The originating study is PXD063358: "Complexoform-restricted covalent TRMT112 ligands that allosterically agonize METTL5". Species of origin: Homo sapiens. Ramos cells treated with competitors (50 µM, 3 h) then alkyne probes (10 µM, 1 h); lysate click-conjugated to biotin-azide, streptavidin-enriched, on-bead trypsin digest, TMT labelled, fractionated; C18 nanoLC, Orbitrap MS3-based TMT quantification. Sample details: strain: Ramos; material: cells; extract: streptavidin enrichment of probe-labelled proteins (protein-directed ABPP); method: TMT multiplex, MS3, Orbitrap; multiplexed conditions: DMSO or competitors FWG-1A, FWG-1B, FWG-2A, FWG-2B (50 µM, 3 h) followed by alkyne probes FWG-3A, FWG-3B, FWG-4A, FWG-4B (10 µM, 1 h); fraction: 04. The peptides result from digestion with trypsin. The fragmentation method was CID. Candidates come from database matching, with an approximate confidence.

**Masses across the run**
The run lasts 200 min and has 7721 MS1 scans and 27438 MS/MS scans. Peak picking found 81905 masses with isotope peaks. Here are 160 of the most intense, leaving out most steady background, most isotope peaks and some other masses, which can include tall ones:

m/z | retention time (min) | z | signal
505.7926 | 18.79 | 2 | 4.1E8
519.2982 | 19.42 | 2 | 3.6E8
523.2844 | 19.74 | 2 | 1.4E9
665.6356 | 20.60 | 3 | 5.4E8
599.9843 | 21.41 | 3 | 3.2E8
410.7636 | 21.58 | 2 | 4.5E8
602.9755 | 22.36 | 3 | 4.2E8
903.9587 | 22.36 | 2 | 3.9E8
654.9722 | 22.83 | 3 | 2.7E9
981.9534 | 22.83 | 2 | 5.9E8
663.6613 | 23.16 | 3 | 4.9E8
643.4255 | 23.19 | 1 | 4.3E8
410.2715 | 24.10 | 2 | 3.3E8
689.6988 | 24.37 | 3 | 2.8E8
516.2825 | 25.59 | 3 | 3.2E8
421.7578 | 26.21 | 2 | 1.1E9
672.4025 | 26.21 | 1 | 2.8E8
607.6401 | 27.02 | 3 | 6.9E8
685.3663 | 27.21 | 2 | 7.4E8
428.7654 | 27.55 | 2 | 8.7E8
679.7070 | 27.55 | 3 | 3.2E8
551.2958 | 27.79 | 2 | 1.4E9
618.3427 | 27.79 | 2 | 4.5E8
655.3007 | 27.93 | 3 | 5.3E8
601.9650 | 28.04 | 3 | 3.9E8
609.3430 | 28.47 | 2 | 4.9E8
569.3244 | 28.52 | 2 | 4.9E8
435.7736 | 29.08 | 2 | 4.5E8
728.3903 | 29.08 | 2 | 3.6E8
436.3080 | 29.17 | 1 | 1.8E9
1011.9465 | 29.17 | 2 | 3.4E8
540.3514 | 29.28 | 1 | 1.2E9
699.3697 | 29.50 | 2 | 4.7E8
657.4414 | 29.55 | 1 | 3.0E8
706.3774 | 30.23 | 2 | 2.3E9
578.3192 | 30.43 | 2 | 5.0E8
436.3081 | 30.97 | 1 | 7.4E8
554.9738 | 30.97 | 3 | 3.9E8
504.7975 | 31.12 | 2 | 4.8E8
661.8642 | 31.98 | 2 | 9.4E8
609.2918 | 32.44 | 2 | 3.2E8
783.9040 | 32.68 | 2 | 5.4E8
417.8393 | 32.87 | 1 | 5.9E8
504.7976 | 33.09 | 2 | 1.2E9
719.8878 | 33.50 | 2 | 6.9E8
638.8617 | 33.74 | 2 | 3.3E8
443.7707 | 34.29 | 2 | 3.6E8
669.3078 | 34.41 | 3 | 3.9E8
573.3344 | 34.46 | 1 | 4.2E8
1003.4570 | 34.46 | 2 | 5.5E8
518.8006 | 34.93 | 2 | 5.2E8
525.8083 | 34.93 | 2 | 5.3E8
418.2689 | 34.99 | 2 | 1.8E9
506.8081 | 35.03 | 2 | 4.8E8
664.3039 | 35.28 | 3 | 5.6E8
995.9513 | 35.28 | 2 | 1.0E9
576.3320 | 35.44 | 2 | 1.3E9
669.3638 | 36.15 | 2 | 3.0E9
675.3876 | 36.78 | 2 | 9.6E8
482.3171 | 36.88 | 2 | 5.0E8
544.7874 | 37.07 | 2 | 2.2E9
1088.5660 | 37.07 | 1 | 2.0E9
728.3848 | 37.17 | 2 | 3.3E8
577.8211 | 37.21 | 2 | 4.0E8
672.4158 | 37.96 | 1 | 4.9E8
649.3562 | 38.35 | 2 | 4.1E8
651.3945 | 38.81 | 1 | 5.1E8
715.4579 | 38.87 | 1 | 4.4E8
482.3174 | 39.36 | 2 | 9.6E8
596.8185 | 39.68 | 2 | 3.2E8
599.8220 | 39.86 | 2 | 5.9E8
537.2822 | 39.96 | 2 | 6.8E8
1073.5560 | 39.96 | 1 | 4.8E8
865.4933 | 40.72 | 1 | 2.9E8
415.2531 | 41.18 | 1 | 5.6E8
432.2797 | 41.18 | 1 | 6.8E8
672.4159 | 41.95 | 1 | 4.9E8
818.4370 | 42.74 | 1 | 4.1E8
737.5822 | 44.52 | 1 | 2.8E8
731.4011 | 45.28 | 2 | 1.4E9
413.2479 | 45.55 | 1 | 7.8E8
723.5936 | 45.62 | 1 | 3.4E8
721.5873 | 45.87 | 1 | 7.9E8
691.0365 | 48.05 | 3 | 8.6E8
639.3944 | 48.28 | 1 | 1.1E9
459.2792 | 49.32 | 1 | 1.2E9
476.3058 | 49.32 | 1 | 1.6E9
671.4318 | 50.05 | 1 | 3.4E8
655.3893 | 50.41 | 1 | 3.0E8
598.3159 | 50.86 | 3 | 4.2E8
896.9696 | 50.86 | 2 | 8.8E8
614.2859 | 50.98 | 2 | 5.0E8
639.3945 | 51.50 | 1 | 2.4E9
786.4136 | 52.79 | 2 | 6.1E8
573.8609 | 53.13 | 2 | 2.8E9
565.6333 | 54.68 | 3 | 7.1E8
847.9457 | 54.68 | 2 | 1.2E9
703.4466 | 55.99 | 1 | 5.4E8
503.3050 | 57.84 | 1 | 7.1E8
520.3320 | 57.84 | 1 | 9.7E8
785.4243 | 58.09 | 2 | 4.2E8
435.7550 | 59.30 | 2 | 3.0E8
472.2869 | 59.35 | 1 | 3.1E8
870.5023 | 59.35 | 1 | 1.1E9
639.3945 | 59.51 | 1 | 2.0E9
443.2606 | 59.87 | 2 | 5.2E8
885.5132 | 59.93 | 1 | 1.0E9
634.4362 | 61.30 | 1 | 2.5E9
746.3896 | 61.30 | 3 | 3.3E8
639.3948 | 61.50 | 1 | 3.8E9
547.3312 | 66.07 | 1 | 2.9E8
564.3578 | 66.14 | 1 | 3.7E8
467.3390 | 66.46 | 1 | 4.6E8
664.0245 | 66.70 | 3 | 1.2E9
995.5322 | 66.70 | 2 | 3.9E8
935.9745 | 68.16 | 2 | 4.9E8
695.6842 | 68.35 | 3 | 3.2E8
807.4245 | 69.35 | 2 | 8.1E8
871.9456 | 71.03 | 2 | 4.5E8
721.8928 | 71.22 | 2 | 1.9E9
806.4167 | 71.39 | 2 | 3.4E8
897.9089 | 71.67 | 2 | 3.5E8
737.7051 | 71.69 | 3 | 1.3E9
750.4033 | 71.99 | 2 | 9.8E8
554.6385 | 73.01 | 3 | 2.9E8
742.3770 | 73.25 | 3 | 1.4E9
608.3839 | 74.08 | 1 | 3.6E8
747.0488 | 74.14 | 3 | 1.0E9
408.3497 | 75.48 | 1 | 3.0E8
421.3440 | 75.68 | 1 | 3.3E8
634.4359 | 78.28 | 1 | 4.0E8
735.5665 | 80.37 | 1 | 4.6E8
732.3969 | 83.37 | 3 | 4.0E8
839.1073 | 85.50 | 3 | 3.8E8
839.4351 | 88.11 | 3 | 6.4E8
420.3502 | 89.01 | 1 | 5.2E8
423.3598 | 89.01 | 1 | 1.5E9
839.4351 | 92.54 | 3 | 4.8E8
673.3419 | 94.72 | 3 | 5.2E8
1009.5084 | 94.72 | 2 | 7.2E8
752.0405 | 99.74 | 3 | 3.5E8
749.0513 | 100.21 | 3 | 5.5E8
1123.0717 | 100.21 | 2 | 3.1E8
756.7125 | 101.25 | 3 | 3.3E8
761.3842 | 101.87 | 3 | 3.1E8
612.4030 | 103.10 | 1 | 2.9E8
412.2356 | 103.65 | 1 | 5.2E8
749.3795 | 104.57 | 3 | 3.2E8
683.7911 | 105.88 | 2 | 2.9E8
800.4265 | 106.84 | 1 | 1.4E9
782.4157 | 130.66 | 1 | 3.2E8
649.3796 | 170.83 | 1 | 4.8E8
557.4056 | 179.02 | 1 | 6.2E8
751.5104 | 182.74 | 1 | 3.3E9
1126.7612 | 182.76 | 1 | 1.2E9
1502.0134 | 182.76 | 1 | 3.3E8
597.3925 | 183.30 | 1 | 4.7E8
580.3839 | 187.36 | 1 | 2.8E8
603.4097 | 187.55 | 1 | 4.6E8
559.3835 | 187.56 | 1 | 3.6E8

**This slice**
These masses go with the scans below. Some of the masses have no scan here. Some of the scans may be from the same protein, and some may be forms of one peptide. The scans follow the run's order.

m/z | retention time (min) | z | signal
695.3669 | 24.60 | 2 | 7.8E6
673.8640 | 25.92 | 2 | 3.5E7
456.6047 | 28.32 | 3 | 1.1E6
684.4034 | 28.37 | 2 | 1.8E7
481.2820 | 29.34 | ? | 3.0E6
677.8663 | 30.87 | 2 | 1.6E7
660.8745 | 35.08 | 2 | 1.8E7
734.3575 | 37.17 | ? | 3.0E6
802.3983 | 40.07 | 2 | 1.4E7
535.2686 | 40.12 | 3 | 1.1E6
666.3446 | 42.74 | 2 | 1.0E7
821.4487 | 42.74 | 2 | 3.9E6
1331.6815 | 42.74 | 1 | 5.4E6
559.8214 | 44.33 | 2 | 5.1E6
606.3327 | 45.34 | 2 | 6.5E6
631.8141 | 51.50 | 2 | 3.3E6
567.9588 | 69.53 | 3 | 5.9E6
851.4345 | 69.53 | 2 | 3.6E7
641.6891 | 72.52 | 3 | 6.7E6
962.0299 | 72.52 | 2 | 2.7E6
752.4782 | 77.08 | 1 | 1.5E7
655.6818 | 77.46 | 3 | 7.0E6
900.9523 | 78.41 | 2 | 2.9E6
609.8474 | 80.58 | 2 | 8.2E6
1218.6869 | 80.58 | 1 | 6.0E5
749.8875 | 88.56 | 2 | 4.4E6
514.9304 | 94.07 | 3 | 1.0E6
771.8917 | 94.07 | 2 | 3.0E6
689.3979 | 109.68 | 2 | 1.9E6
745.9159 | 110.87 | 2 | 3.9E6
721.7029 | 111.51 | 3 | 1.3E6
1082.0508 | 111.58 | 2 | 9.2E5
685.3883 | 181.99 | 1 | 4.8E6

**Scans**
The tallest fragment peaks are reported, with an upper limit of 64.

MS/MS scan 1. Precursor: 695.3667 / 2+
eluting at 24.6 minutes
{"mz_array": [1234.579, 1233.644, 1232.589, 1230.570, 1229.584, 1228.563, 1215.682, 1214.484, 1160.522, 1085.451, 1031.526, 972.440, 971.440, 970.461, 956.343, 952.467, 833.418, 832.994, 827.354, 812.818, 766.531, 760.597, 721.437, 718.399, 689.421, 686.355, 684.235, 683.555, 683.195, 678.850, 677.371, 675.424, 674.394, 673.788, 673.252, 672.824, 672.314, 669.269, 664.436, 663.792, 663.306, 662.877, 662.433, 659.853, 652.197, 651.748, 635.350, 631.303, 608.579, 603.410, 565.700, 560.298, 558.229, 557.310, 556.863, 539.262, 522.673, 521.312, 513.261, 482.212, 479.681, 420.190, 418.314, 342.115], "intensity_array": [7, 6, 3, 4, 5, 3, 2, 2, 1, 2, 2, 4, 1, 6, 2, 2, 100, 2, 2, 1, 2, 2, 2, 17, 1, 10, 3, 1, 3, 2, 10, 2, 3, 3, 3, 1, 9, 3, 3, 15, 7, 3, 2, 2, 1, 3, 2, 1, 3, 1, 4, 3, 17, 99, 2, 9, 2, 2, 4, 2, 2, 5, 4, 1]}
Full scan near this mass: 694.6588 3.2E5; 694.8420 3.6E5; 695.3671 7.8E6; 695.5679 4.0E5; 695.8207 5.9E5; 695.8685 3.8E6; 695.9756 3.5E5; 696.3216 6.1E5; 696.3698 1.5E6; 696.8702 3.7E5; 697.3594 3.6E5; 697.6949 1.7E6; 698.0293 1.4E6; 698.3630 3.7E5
Possible peptides: unknown

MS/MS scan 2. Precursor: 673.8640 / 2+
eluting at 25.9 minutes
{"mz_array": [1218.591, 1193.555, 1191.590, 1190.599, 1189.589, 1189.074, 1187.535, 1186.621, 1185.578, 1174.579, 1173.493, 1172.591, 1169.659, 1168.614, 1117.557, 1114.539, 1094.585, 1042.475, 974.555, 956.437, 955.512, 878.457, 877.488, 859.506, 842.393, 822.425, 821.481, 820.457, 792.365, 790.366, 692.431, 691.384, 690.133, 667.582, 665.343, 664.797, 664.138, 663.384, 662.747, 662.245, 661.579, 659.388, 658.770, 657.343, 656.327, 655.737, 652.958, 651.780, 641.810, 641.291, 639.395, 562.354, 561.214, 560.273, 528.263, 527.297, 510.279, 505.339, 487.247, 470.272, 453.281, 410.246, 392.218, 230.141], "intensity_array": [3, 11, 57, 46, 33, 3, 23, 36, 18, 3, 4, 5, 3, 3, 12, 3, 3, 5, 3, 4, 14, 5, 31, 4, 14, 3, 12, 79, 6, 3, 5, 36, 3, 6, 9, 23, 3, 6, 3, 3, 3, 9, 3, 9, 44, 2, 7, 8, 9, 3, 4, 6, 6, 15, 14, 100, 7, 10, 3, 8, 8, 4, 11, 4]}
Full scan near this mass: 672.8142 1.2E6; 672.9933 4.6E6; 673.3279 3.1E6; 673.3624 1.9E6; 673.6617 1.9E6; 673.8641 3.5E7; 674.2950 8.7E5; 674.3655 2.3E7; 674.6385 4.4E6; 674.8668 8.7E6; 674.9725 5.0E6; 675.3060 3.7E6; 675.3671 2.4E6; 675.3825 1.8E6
Possible peptides:
1. (+304.21)-SLGEEGPPTR, probability 99%
From: Isoform 2 of Myocyte-specific enhancer factor 2B (MEF2B, Q02080-2)
Fragment ions: 470.272 -> y4, 527.297 -> y5, 656.327 -> y6, 842.393 -> y8, 955.512 -> y9, 505.339 -> b2, 562.354 -> b3, 691.384 -> b4, 820.457 -> b5, 877.488 -> b6, 1172.591 -> b9, 510.279 -> y5-17, 665.343 -> precursor-17(2+)

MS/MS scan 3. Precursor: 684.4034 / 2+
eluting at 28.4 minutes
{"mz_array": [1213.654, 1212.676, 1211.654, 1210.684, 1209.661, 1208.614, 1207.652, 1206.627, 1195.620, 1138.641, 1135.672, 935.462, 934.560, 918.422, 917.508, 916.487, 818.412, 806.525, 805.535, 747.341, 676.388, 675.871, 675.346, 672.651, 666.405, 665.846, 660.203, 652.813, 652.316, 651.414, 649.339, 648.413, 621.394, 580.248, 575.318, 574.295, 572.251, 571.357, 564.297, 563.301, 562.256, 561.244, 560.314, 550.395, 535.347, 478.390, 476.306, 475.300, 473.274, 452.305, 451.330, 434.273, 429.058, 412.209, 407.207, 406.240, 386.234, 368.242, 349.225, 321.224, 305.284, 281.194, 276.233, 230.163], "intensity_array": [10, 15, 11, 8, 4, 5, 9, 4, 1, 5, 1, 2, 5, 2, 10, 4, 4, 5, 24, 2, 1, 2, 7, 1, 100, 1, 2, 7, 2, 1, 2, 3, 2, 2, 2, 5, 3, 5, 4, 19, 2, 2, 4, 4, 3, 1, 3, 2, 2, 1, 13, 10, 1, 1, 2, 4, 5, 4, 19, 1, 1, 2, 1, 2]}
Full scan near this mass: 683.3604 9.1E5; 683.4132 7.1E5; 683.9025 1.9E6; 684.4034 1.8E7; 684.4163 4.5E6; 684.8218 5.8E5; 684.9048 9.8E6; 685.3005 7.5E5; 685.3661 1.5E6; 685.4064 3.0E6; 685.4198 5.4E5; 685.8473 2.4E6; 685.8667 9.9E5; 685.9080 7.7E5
Possible peptides:
1. (+304.21)-EEPSAVK(+304.21), probability 98%
From: Proliferation marker protein Ki-67 (MKI67, P46013)
Fragment ions: 451.330 -> y1, 550.395 -> y2, 805.535 -> y5, 934.560 -> y6, 434.273 -> b1, 563.301 -> b2, 818.412 -> b5, 917.508 -> b6, 675.871 -> precursor-17(2+), 564.297 -> b2+i, 806.525 -> y5+i

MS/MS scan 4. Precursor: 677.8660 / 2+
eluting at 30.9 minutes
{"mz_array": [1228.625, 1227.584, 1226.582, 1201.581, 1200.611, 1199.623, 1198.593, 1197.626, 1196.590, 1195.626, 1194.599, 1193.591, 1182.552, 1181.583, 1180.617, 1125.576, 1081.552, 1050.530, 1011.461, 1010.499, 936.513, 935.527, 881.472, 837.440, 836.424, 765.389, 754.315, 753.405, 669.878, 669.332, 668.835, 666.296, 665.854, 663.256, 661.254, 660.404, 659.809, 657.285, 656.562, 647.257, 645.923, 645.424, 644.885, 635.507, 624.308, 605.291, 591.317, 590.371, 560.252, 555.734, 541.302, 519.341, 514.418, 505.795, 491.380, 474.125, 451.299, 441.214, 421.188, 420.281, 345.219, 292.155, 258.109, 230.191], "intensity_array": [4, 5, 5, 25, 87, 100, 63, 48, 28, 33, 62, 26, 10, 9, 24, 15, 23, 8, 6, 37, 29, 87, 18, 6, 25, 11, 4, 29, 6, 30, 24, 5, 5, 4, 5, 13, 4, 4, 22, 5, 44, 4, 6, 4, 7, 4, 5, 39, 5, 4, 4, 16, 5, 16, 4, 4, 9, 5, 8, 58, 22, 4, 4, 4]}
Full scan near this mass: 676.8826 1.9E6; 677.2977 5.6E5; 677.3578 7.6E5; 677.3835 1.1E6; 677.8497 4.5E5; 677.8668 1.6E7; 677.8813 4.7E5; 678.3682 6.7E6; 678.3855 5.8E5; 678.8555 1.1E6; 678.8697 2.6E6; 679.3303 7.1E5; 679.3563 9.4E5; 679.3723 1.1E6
Possible peptides:
1. (+304.21)-DVAYQEAVR, probability 99%
From: TIR domain-containing adapter molecule 1 (TICAM1, Q8IUC6)
Fragment ions: 345.219 -> y3, 765.389 -> y6, 836.424 -> y7, 753.405 -> b4, 881.472 -> b5, 1010.499 -> b6, 1081.552 -> b7, 1180.617 -> b8, 837.440 -> y7+i

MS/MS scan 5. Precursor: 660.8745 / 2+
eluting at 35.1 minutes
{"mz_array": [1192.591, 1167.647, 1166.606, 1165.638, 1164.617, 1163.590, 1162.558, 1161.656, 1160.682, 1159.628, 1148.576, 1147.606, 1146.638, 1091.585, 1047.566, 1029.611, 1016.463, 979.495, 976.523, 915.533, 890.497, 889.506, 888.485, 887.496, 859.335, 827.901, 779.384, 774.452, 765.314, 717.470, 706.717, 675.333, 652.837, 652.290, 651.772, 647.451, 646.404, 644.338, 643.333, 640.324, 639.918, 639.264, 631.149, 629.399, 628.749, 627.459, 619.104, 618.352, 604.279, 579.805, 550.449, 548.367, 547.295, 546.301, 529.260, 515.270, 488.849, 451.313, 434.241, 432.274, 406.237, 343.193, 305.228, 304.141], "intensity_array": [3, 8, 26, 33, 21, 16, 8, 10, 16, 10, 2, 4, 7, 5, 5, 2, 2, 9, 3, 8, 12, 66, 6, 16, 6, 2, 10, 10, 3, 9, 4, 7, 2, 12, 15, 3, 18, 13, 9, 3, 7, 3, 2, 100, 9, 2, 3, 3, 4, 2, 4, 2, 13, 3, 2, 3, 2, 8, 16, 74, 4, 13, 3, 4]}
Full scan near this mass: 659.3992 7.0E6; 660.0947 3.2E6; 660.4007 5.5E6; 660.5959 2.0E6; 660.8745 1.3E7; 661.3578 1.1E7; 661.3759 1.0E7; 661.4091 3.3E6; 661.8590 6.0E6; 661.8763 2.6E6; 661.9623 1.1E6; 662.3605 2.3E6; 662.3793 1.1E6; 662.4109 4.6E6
Possible peptides:
1. (+304.21)-ELVAGDSAVR, probability 99%
From: BLOC-2 complex member HPS6 (HPS6, Q86YV9)
Fragment ions: 547.295 -> y5, 675.333 -> y7, 887.496 -> y9, 434.241 -> b1, 646.404 -> b3, 717.470 -> b4, 774.452 -> b5, 889.506 -> b6, 976.523 -> b7, 1047.566 -> b8, 1146.638 -> b9, 529.260 -> y5-18, 888.485 -> y9+i, 890.497 -> b6+i

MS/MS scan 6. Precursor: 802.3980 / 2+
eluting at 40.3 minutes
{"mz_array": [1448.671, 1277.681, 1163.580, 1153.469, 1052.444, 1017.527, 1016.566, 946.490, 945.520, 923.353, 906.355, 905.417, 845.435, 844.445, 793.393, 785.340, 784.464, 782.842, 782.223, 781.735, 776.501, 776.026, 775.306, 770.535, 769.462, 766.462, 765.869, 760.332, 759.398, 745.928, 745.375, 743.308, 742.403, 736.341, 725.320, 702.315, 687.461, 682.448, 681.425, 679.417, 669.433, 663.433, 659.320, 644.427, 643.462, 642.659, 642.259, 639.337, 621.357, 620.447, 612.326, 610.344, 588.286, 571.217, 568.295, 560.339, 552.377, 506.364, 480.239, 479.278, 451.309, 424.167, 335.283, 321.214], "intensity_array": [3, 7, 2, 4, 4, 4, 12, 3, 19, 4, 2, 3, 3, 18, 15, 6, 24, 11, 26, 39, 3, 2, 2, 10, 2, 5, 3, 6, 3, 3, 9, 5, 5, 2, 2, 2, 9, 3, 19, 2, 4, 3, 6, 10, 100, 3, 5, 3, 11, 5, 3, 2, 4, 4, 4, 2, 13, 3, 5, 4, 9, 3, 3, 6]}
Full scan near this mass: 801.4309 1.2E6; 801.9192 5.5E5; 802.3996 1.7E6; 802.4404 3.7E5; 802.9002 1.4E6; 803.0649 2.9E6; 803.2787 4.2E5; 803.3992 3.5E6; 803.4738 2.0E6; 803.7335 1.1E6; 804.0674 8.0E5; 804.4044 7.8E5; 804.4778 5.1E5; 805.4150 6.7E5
Possible peptides:
1. NPDGGFATYETK(+304.21), probability 99%
From: Lanosterol synthase (LSS, P48449)
Fragment ions: 451.309 -> y1, 552.377 -> y2, 681.425 -> y3, 844.445 -> y4, 945.520 -> y5, 1016.566 -> y6, 1277.681 -> y9, 639.337 -> y9(2+), 745.375 -> y11(2+), 760.332 -> b8, 923.353 -> b9, 1052.444 -> b10, 1153.469 -> b11, 571.217 -> b6-17, 642.259 -> b7-17, 743.308 -> b8-17, 906.355 -> b9-17, 793.393 -> precursor-18(2+), 845.435 -> y4+i

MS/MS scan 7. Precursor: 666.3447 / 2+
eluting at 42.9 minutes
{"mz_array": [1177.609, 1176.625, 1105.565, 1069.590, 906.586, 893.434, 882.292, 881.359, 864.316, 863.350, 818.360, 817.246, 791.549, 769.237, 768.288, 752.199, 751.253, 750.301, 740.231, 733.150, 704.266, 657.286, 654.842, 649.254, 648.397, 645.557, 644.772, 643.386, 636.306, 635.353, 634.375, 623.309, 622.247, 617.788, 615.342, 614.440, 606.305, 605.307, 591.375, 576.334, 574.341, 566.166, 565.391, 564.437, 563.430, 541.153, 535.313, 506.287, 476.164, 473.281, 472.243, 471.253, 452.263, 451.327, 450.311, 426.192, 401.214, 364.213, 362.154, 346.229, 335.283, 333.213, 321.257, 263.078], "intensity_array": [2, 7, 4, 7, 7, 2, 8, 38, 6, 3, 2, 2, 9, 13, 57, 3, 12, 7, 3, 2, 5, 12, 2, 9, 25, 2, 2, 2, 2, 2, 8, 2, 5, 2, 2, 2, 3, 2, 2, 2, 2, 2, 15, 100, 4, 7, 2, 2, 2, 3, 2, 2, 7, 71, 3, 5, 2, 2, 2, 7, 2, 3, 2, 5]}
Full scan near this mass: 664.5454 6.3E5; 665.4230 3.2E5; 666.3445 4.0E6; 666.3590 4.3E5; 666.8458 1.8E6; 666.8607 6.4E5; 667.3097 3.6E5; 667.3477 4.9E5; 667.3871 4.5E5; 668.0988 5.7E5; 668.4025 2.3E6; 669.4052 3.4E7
Possible peptides:
1. DM(+15.99)YDQVLK(+304.21), probability 98%
From: Acetyl-CoA carboxylase 1 (ACACA, Q13085) (or a close relative)
Fragment ions: 451.327 -> y1, 791.549 -> y4, 906.586 -> y5, 1069.590 -> y6, 535.313 -> y6(2+), 263.078 -> b2, 541.153 -> b4, 768.288 -> b6, 881.359 -> b7, 750.301 -> b6-18, 751.253 -> b6-17, 863.350 -> b7-18, 864.316 -> b7-17

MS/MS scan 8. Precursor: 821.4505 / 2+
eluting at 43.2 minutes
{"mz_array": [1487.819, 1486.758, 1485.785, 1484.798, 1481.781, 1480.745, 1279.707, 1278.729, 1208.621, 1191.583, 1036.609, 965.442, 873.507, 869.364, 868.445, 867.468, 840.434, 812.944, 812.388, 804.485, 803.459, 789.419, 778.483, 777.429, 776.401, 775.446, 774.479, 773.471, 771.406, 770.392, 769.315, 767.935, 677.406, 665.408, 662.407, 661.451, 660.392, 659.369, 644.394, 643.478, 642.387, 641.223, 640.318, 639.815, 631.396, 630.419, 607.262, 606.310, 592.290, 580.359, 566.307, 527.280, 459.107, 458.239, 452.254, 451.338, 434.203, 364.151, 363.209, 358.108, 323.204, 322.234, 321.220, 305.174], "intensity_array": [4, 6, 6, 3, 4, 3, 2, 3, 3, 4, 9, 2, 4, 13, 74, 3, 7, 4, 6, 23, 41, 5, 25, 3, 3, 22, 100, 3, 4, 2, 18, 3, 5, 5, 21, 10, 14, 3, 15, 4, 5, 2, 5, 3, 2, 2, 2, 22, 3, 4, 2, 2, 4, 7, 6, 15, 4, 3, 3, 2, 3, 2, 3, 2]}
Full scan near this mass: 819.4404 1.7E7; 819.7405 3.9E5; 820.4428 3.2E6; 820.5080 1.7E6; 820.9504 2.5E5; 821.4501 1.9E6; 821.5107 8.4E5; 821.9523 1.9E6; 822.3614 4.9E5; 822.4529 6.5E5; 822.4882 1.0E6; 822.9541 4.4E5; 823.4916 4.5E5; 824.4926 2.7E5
Possible peptides:
1. (+304.21)-EGDYVPPEK(+304.21), probability 99%
From: Pescadillo homolog (PES1, O00541)
Fragment ions: 580.359 -> y2, 677.406 -> y3, 774.479 -> y4, 873.507 -> y5, 1036.609 -> y6, 1208.621 -> y8, 606.310 -> b3, 868.445 -> b5, 1191.583 -> b8, 660.392 -> y3-17, 840.434 -> a5, 812.944 -> precursor-17(2+)

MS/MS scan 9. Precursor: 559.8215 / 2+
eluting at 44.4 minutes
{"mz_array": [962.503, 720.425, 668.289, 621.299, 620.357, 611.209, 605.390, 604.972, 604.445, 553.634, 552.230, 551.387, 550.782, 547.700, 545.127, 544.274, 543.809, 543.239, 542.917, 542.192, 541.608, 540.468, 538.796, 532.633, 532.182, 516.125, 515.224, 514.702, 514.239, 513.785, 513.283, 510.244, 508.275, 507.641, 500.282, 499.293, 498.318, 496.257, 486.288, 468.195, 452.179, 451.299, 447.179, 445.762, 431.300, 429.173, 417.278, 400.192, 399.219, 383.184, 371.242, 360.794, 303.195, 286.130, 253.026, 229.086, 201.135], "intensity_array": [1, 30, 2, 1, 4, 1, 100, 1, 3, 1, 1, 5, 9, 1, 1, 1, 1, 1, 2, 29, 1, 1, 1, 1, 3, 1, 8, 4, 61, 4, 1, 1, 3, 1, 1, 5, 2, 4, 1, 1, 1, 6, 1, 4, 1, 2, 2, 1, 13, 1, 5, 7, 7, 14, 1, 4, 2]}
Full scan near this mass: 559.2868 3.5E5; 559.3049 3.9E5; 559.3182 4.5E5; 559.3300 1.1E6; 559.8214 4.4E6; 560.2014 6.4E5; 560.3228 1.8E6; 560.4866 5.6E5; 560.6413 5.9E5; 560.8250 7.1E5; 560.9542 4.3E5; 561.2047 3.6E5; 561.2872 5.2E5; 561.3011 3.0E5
Possible peptides:
1. DLGLDPGK(+304.21), probability 95%
From: DNA mismatch repair protein Msh2 (MSH2, P43246)
Fragment ions: 451.299 -> y1, 605.390 -> y3, 720.425 -> y4, 445.762 -> y6(2+), 286.130 -> b3, 399.219 -> b4, 514.239 -> b5, 496.257 -> b5-18, 383.184 -> internal GLDP

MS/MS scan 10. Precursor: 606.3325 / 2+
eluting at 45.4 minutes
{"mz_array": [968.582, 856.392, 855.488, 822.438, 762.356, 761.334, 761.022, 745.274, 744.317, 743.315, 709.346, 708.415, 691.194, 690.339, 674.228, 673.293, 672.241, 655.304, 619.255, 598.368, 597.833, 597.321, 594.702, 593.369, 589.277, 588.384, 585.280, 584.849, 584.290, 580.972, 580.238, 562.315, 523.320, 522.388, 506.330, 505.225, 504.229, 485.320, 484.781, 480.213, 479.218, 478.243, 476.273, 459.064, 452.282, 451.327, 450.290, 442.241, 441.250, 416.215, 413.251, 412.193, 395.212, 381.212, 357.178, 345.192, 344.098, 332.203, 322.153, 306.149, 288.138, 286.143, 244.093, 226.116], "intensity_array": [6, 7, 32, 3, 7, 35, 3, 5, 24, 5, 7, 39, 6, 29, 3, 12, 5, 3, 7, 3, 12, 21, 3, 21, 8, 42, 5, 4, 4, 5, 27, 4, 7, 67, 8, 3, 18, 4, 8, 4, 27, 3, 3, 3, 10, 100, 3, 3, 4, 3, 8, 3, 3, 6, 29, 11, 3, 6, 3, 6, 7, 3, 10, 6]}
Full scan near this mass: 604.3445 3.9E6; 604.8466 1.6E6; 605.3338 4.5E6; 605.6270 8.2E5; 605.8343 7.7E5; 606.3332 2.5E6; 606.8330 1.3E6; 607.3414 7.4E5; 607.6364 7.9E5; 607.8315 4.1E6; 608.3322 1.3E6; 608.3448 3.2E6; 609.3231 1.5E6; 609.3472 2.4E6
Possible peptides:
1. NELFDAAK(+304.21), probability 99%
From: Isoform 2 of ATP-dependent RNA helicase DHX30 (DHX30, Q7L2E3-2) (or a close relative)
Fragment ions: 451.327 -> y1, 593.369 -> y3, 708.415 -> y4, 855.488 -> y5, 968.582 -> y6, 484.781 -> y6(2+), 244.093 -> b2, 357.178 -> b3, 504.229 -> b4, 619.255 -> b5, 761.334 -> b7, 476.273 -> y6-17(2+), 673.293 -> b6-17, 743.315 -> b7-18, 744.317 -> b7-17, 597.321 -> precursor-18(2+), 597.833 -> precursor-17(2+), 505.225 -> internal ELFD

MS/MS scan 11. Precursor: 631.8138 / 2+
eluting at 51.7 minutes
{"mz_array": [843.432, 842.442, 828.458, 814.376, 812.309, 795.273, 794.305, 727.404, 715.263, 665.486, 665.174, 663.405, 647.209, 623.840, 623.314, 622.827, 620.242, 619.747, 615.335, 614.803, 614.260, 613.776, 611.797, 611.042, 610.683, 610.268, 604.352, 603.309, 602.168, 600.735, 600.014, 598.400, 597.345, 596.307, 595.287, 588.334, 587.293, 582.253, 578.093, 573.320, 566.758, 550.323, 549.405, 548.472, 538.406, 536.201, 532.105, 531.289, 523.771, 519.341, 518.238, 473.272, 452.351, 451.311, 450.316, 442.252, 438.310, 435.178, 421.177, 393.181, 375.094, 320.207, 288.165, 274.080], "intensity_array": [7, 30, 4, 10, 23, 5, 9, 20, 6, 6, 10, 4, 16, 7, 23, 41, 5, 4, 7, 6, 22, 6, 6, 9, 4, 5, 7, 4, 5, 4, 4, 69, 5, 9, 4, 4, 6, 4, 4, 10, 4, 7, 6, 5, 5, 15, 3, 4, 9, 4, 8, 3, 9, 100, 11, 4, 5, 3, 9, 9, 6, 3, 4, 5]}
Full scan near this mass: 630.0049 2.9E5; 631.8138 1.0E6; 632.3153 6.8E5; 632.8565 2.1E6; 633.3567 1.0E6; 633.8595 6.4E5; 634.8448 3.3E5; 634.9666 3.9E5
Possible peptides:
1. TDGFDEFK(+304.21), probability 99%
From: Protein PML (PML, P29590)
Fragment ions: 451.311 -> y1, 598.400 -> y2, 727.404 -> y3, 842.442 -> y4, 523.771 -> y6(2+), 421.177 -> b4, 536.201 -> b5, 812.309 -> b7, 647.209 -> b6-18, 794.305 -> b7-18, 622.827 -> precursor-18(2+), 623.314 -> precursor-17(2+), 843.432 -> y4+i

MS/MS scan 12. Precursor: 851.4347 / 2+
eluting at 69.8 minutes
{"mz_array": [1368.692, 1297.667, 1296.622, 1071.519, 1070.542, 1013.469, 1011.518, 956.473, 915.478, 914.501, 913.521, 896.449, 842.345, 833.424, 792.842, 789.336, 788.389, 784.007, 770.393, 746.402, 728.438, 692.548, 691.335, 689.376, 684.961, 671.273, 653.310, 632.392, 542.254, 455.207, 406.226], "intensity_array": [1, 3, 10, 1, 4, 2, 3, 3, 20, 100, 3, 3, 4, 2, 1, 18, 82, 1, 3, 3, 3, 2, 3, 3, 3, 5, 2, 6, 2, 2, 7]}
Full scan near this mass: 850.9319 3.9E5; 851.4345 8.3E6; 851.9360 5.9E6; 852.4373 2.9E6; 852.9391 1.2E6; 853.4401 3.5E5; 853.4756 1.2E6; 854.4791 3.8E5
Possible peptides:
1. (+304.21)-TPEGGPAPPPYSEV, probability 99%
From: Lysosomal-associated transmembrane protein 5 (LAPTM5, Q13571)
Fragment ions: 691.335 -> y6, 788.389 -> y7, 956.473 -> y9, 1013.469 -> y10, 1070.542 -> y11, 1296.622 -> y13, 689.376 -> b4, 746.402 -> b5, 914.501 -> b7, 1011.518 -> b8, 1368.692 -> b11, 770.393 -> y7-18, 896.449 -> b7-18, 542.254 -> internal PPPYS

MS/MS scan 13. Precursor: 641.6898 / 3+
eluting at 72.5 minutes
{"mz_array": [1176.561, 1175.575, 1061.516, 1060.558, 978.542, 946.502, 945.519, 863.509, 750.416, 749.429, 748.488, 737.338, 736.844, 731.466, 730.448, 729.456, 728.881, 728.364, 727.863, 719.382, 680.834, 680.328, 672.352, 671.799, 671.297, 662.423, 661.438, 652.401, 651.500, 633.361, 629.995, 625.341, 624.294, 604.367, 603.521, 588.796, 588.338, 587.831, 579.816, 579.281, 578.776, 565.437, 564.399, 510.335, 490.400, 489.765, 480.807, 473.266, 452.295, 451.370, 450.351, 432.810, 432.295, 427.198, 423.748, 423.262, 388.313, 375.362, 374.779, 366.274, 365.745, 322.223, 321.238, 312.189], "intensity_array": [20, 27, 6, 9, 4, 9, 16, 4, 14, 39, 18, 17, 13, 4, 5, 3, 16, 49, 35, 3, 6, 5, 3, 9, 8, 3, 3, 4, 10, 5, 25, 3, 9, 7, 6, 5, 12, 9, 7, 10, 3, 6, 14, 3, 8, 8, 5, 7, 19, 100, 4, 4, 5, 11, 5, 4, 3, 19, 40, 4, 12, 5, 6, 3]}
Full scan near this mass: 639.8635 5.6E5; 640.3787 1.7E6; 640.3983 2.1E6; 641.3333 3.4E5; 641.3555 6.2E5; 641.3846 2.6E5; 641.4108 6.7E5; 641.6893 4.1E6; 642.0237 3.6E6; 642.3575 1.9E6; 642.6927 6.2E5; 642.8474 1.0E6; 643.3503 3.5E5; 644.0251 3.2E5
Possible peptides:
1. (+304.21)-IDDTPVDDPSLK(+304.21), probability 90%
From: F-box/LRR-repeat protein 3 (FBXL3, Q9UKT7)
Fragment ions: 564.399 -> y2, 748.488 -> y4, 863.509 -> y5, 978.542 -> y6, 489.765 -> y6(2+), 587.831 -> y8(2+), 945.519 -> b6, 1060.558 -> b7, 1175.575 -> b8, 731.466 -> y4-17, 365.745 -> y4-18(2+), 423.262 -> y5-18(2+), 423.748 -> y5-17(2+), 588.338 -> y8(2+)+i, 1176.561 -> b8+i

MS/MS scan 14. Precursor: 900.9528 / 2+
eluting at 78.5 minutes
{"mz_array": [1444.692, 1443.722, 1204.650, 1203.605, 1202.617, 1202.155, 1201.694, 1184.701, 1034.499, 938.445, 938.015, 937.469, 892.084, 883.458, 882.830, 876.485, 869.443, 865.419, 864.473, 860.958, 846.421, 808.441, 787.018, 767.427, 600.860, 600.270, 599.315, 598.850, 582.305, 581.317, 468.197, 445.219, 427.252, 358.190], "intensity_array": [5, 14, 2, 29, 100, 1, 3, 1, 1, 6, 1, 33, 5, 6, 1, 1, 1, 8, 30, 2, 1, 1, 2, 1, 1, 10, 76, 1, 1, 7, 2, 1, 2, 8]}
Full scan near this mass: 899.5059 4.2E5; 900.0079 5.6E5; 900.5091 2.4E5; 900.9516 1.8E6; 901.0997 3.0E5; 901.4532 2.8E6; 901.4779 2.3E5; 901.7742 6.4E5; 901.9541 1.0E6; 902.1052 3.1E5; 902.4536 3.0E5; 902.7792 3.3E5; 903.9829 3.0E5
Possible peptides:
1. (+304.21)-QLM(+15.99)DEPPAPGSPEL, probability 90%
From: Valine--tRNA ligase, mitochondrial (VARS2, Q5ST30)
Fragment ions: 358.190 -> y3, 445.219 -> y4, 599.315 -> y6, 767.427 -> y8, 864.473 -> y9, 808.441 -> b4, 937.469 -> b5, 1034.499 -> b6, 1202.617 -> b8, 1443.722 -> b11, 581.317 -> y6-18, 846.421 -> y9-18, 1203.605 -> b8+i

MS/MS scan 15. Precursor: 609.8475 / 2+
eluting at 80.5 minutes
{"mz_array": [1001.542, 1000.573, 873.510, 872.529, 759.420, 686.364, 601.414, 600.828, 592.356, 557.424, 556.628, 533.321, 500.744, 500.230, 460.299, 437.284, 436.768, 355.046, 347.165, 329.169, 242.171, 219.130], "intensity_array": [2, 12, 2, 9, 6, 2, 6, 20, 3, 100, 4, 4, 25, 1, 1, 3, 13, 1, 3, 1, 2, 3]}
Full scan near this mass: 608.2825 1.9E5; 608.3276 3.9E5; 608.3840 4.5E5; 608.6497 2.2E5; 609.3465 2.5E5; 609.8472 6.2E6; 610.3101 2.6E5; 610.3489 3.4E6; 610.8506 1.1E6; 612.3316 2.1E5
Possible peptides:
1. (+304.21)-VEPEIQLS, probability 99%
From: Dehydrogenase/reductase SDR family member 13 (DHRS13, Q6UX07)
Fragment ions: 219.130 -> y2, 686.364 -> y6, 533.321 -> b2, 759.420 -> b4, 872.529 -> b5, 1000.573 -> b6, 329.169 -> y3-18, 600.828 -> precursor-18(2+)

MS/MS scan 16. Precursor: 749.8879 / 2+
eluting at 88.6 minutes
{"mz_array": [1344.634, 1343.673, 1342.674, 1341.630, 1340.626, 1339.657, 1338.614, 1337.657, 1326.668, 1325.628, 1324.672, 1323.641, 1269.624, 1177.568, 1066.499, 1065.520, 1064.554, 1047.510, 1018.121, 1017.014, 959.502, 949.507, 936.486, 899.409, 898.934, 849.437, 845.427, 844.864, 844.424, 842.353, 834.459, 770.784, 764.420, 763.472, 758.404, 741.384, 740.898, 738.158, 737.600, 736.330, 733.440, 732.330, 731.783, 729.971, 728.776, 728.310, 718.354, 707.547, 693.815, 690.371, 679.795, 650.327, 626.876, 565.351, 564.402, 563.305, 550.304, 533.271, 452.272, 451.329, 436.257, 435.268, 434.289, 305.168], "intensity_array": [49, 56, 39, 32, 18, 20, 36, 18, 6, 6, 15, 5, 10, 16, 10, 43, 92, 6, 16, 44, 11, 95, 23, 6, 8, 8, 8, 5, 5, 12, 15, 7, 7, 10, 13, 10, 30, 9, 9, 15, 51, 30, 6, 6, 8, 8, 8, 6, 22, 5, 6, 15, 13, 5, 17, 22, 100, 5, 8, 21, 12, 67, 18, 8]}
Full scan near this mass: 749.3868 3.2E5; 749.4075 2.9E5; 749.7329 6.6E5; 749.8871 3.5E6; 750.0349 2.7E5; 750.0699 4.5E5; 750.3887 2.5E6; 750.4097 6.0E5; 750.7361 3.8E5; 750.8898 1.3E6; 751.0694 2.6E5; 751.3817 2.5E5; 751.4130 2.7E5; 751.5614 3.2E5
Possible peptides:
1. (+304.21)-EESLADDLFR, probability 99%
From: Nibrin (NBN, O60934)
Fragment ions: 435.268 -> y3, 550.304 -> y4, 849.437 -> y7, 936.486 -> y8, 1065.520 -> y9, 533.271 -> y9(2+), 563.305 -> b2, 650.327 -> b3, 834.459 -> b5, 949.507 -> b6, 1064.554 -> b7, 1177.568 -> b8, 1324.672 -> b9, 305.168 -> y2-17, 718.354 -> y6-18, 1047.510 -> y9-18, 740.898 -> precursor-18(2+), 741.384 -> precursor-17(2+)

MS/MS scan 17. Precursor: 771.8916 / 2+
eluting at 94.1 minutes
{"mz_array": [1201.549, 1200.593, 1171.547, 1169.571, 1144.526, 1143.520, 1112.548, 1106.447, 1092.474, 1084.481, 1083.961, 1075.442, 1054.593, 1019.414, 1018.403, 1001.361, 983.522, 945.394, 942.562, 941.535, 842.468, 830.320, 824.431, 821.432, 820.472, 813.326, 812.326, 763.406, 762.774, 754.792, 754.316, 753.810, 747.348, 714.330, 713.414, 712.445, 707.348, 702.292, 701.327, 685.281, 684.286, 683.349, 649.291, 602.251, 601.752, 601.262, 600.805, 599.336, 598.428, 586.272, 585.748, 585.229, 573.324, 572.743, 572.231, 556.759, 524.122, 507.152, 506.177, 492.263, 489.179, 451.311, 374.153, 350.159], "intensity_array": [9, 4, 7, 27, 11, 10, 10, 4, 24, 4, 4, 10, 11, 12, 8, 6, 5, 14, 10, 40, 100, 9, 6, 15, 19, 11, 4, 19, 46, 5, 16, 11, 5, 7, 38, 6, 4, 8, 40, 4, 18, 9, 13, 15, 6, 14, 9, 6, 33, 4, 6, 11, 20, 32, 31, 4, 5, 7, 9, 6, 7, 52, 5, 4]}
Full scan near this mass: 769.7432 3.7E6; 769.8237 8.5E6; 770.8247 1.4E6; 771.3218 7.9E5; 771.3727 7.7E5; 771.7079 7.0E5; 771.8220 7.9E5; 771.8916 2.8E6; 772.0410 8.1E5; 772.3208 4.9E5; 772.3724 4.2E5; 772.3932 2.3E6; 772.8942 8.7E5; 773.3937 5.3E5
Possible peptides:
1. NMQDLVEDFK(+304.21), probability 99%
From: Keratin, type II cytoskeletal 5 (KRT5, P13647) (or a close relative), a common contaminant
Fragment ions: 451.311 -> y1, 713.414 -> y3, 842.468 -> y4, 941.535 -> y5, 1054.593 -> y6, 374.153 -> b3, 489.179 -> b4, 602.251 -> b5, 701.327 -> b6, 945.394 -> b8, 1092.474 -> b9, 824.431 -> y4-18, 585.229 -> b5-17, 684.286 -> b6-17, 813.326 -> b7-17, 1075.442 -> b9-17, 763.406 -> precursor-17(2+), 685.281 -> b6-17+i

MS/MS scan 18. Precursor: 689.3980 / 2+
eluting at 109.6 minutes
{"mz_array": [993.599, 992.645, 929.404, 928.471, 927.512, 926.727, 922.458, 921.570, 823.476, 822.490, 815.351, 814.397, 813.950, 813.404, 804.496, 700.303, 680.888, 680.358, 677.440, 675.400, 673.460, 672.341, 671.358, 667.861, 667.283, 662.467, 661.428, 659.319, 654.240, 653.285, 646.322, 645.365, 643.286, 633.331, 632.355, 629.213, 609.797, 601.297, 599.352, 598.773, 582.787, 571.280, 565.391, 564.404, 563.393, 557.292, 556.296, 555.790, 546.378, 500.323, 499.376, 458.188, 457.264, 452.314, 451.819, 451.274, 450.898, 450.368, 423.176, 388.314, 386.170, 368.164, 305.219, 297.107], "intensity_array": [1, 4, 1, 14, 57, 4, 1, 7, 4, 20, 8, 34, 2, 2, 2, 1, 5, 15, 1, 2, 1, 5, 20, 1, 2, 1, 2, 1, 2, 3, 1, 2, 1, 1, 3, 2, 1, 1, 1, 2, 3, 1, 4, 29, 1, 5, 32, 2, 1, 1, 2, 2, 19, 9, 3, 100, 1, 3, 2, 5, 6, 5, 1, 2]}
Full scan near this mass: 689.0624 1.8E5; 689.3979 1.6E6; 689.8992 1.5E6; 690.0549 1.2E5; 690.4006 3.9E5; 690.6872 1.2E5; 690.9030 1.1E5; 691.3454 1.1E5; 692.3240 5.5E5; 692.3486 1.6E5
Possible peptides: no reliable match

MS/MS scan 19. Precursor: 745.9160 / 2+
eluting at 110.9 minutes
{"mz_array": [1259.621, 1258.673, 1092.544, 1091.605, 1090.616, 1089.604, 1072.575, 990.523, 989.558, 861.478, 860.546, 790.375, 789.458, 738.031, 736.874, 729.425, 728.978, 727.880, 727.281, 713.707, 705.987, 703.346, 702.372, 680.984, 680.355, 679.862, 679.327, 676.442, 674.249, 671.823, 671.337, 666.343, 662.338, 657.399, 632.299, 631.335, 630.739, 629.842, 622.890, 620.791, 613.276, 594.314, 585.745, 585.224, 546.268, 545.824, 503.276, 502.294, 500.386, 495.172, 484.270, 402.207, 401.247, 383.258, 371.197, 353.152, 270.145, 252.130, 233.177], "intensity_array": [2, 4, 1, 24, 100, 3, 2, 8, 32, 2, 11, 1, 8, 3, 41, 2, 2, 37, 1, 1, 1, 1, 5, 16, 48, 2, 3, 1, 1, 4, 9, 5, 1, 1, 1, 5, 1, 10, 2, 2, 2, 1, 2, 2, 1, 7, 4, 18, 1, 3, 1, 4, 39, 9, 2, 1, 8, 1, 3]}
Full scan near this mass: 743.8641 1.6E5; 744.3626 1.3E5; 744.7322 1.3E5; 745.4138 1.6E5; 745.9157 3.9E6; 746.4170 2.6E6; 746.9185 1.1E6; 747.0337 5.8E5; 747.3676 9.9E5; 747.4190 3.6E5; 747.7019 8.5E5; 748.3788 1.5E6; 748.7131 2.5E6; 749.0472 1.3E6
Possible peptides:
1. (+304.21)-LEEIAETPATI, probability 90%
From: Ras association domain-containing protein 2 (RASSF2, P50749)
Fragment ions: 401.247 -> y4, 502.294 -> y5, 631.335 -> y6, 702.372 -> y7, 789.458 -> b4, 860.546 -> b5, 989.558 -> b6, 1090.616 -> b7, 1258.673 -> b9, 484.270 -> y5-18, 1072.575 -> b7-18, 270.145 -> internal TPA, 371.197 -> internal TPAT, 1091.605 -> b7+i

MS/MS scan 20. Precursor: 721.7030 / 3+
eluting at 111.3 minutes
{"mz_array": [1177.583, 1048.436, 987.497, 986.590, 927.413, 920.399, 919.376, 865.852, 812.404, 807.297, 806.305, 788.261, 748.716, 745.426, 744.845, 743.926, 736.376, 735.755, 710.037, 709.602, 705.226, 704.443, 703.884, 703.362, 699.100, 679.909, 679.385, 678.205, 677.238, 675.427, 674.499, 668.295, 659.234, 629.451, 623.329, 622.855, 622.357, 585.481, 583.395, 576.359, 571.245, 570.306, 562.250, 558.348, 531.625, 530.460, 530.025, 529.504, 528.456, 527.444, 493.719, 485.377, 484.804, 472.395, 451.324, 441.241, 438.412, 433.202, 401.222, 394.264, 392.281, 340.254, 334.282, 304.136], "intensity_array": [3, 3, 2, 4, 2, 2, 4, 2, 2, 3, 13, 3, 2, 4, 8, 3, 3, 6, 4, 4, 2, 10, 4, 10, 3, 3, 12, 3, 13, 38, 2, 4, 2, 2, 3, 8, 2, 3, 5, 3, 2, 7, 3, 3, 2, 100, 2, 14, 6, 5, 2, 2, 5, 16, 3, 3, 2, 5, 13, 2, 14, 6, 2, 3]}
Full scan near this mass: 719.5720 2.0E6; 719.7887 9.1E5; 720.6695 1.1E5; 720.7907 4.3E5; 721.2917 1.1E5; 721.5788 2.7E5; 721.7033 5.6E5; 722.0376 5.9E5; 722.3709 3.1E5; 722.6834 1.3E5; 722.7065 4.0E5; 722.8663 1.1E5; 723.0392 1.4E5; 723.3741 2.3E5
Possible peptides:
1. (+304.21)-SLAVPTIEELEDEEER, probability 99%
From: U3 small nucleolar RNA-associated protein 14 homolog A (UTP14A, Q9BVJ6)
Fragment ions: 433.202 -> y3, 562.250 -> y4, 677.238 -> y5, 806.305 -> y6, 919.376 -> y7, 1048.436 -> y8, 744.845 -> y12(2+), 576.359 -> b3, 675.427 -> b4, 986.590 -> b7, 659.234 -> y5-18, 558.348 -> b3-18, 807.297 -> y6+i

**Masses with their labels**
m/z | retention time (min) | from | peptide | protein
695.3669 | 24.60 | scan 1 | unassigned | -
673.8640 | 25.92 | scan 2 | (+304.21)-SLGEEGPPTR | MEF2B
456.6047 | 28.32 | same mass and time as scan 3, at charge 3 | (+304.21)-EEPSAVK(+304.21) | MKI67
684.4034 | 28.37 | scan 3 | (+304.21)-EEPSAVK(+304.21) | MKI67
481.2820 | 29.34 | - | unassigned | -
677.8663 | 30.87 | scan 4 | (+304.21)-DVAYQEAVR | TICAM1
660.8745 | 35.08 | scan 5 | (+304.21)-ELVAGDSAVR | HPS6
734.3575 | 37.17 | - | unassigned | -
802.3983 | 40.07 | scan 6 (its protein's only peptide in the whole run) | NPDGGFATYETK(+304.21) | LSS (rests on one peptide)
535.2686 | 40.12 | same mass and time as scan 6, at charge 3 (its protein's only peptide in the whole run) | NPDGGFATYETK(+304.21) | LSS (rests on one peptide)
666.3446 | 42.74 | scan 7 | DM(+15.99)YDQVLK(+304.21) | ACACA (or a close relative)
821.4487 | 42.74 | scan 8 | (+304.21)-EGDYVPPEK(+304.21) | PES1
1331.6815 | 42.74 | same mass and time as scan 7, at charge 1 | DM(+15.99)YDQVLK(+304.21) | ACACA (or a close relative)
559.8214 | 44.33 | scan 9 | DLGLDPGK(+304.21) | MSH2
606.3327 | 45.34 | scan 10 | NELFDAAK(+304.21) | DHX30 (or a close relative)
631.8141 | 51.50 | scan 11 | TDGFDEFK(+304.21) | PML
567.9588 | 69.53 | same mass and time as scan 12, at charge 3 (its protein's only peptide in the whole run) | (+304.21)-TPEGGPAPPPYSEV | LAPTM5 (rests on one peptide)
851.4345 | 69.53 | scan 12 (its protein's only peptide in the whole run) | (+304.21)-TPEGGPAPPPYSEV | LAPTM5 (rests on one peptide)
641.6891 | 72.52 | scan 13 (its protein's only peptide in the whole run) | (+304.21)-IDDTPVDDPSLK(+304.21) | FBXL3 (rests on one peptide)
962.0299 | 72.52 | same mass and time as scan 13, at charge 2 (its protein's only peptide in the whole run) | (+304.21)-IDDTPVDDPSLK(+304.21) | FBXL3 (rests on one peptide)
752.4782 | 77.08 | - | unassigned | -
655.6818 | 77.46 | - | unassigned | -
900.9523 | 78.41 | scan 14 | (+304.21)-QLM(+15.99)DEPPAPGSPEL | VARS2
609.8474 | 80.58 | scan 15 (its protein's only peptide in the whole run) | (+304.21)-VEPEIQLS | DHRS13 (rests on one peptide)
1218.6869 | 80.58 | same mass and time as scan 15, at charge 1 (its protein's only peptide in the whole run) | (+304.21)-VEPEIQLS | DHRS13 (rests on one peptide)
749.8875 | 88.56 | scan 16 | (+304.21)-EESLADDLFR | NBN
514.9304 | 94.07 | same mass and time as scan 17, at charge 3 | NMQDLVEDFK(+304.21) | KRT5 (or a close relative), a contaminant
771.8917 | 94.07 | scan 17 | NMQDLVEDFK(+304.21) | KRT5 (or a close relative), a contaminant
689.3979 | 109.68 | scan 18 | unassigned | -
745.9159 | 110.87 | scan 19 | (+304.21)-LEEIAETPATI | RASSF2
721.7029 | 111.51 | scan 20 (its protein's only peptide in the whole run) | (+304.21)-SLAVPTIEELEDEEER | UTP14A (rests on one peptide)
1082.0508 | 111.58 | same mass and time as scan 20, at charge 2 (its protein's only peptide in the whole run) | (+304.21)-SLAVPTIEELEDEEER | UTP14A (rests on one peptide)
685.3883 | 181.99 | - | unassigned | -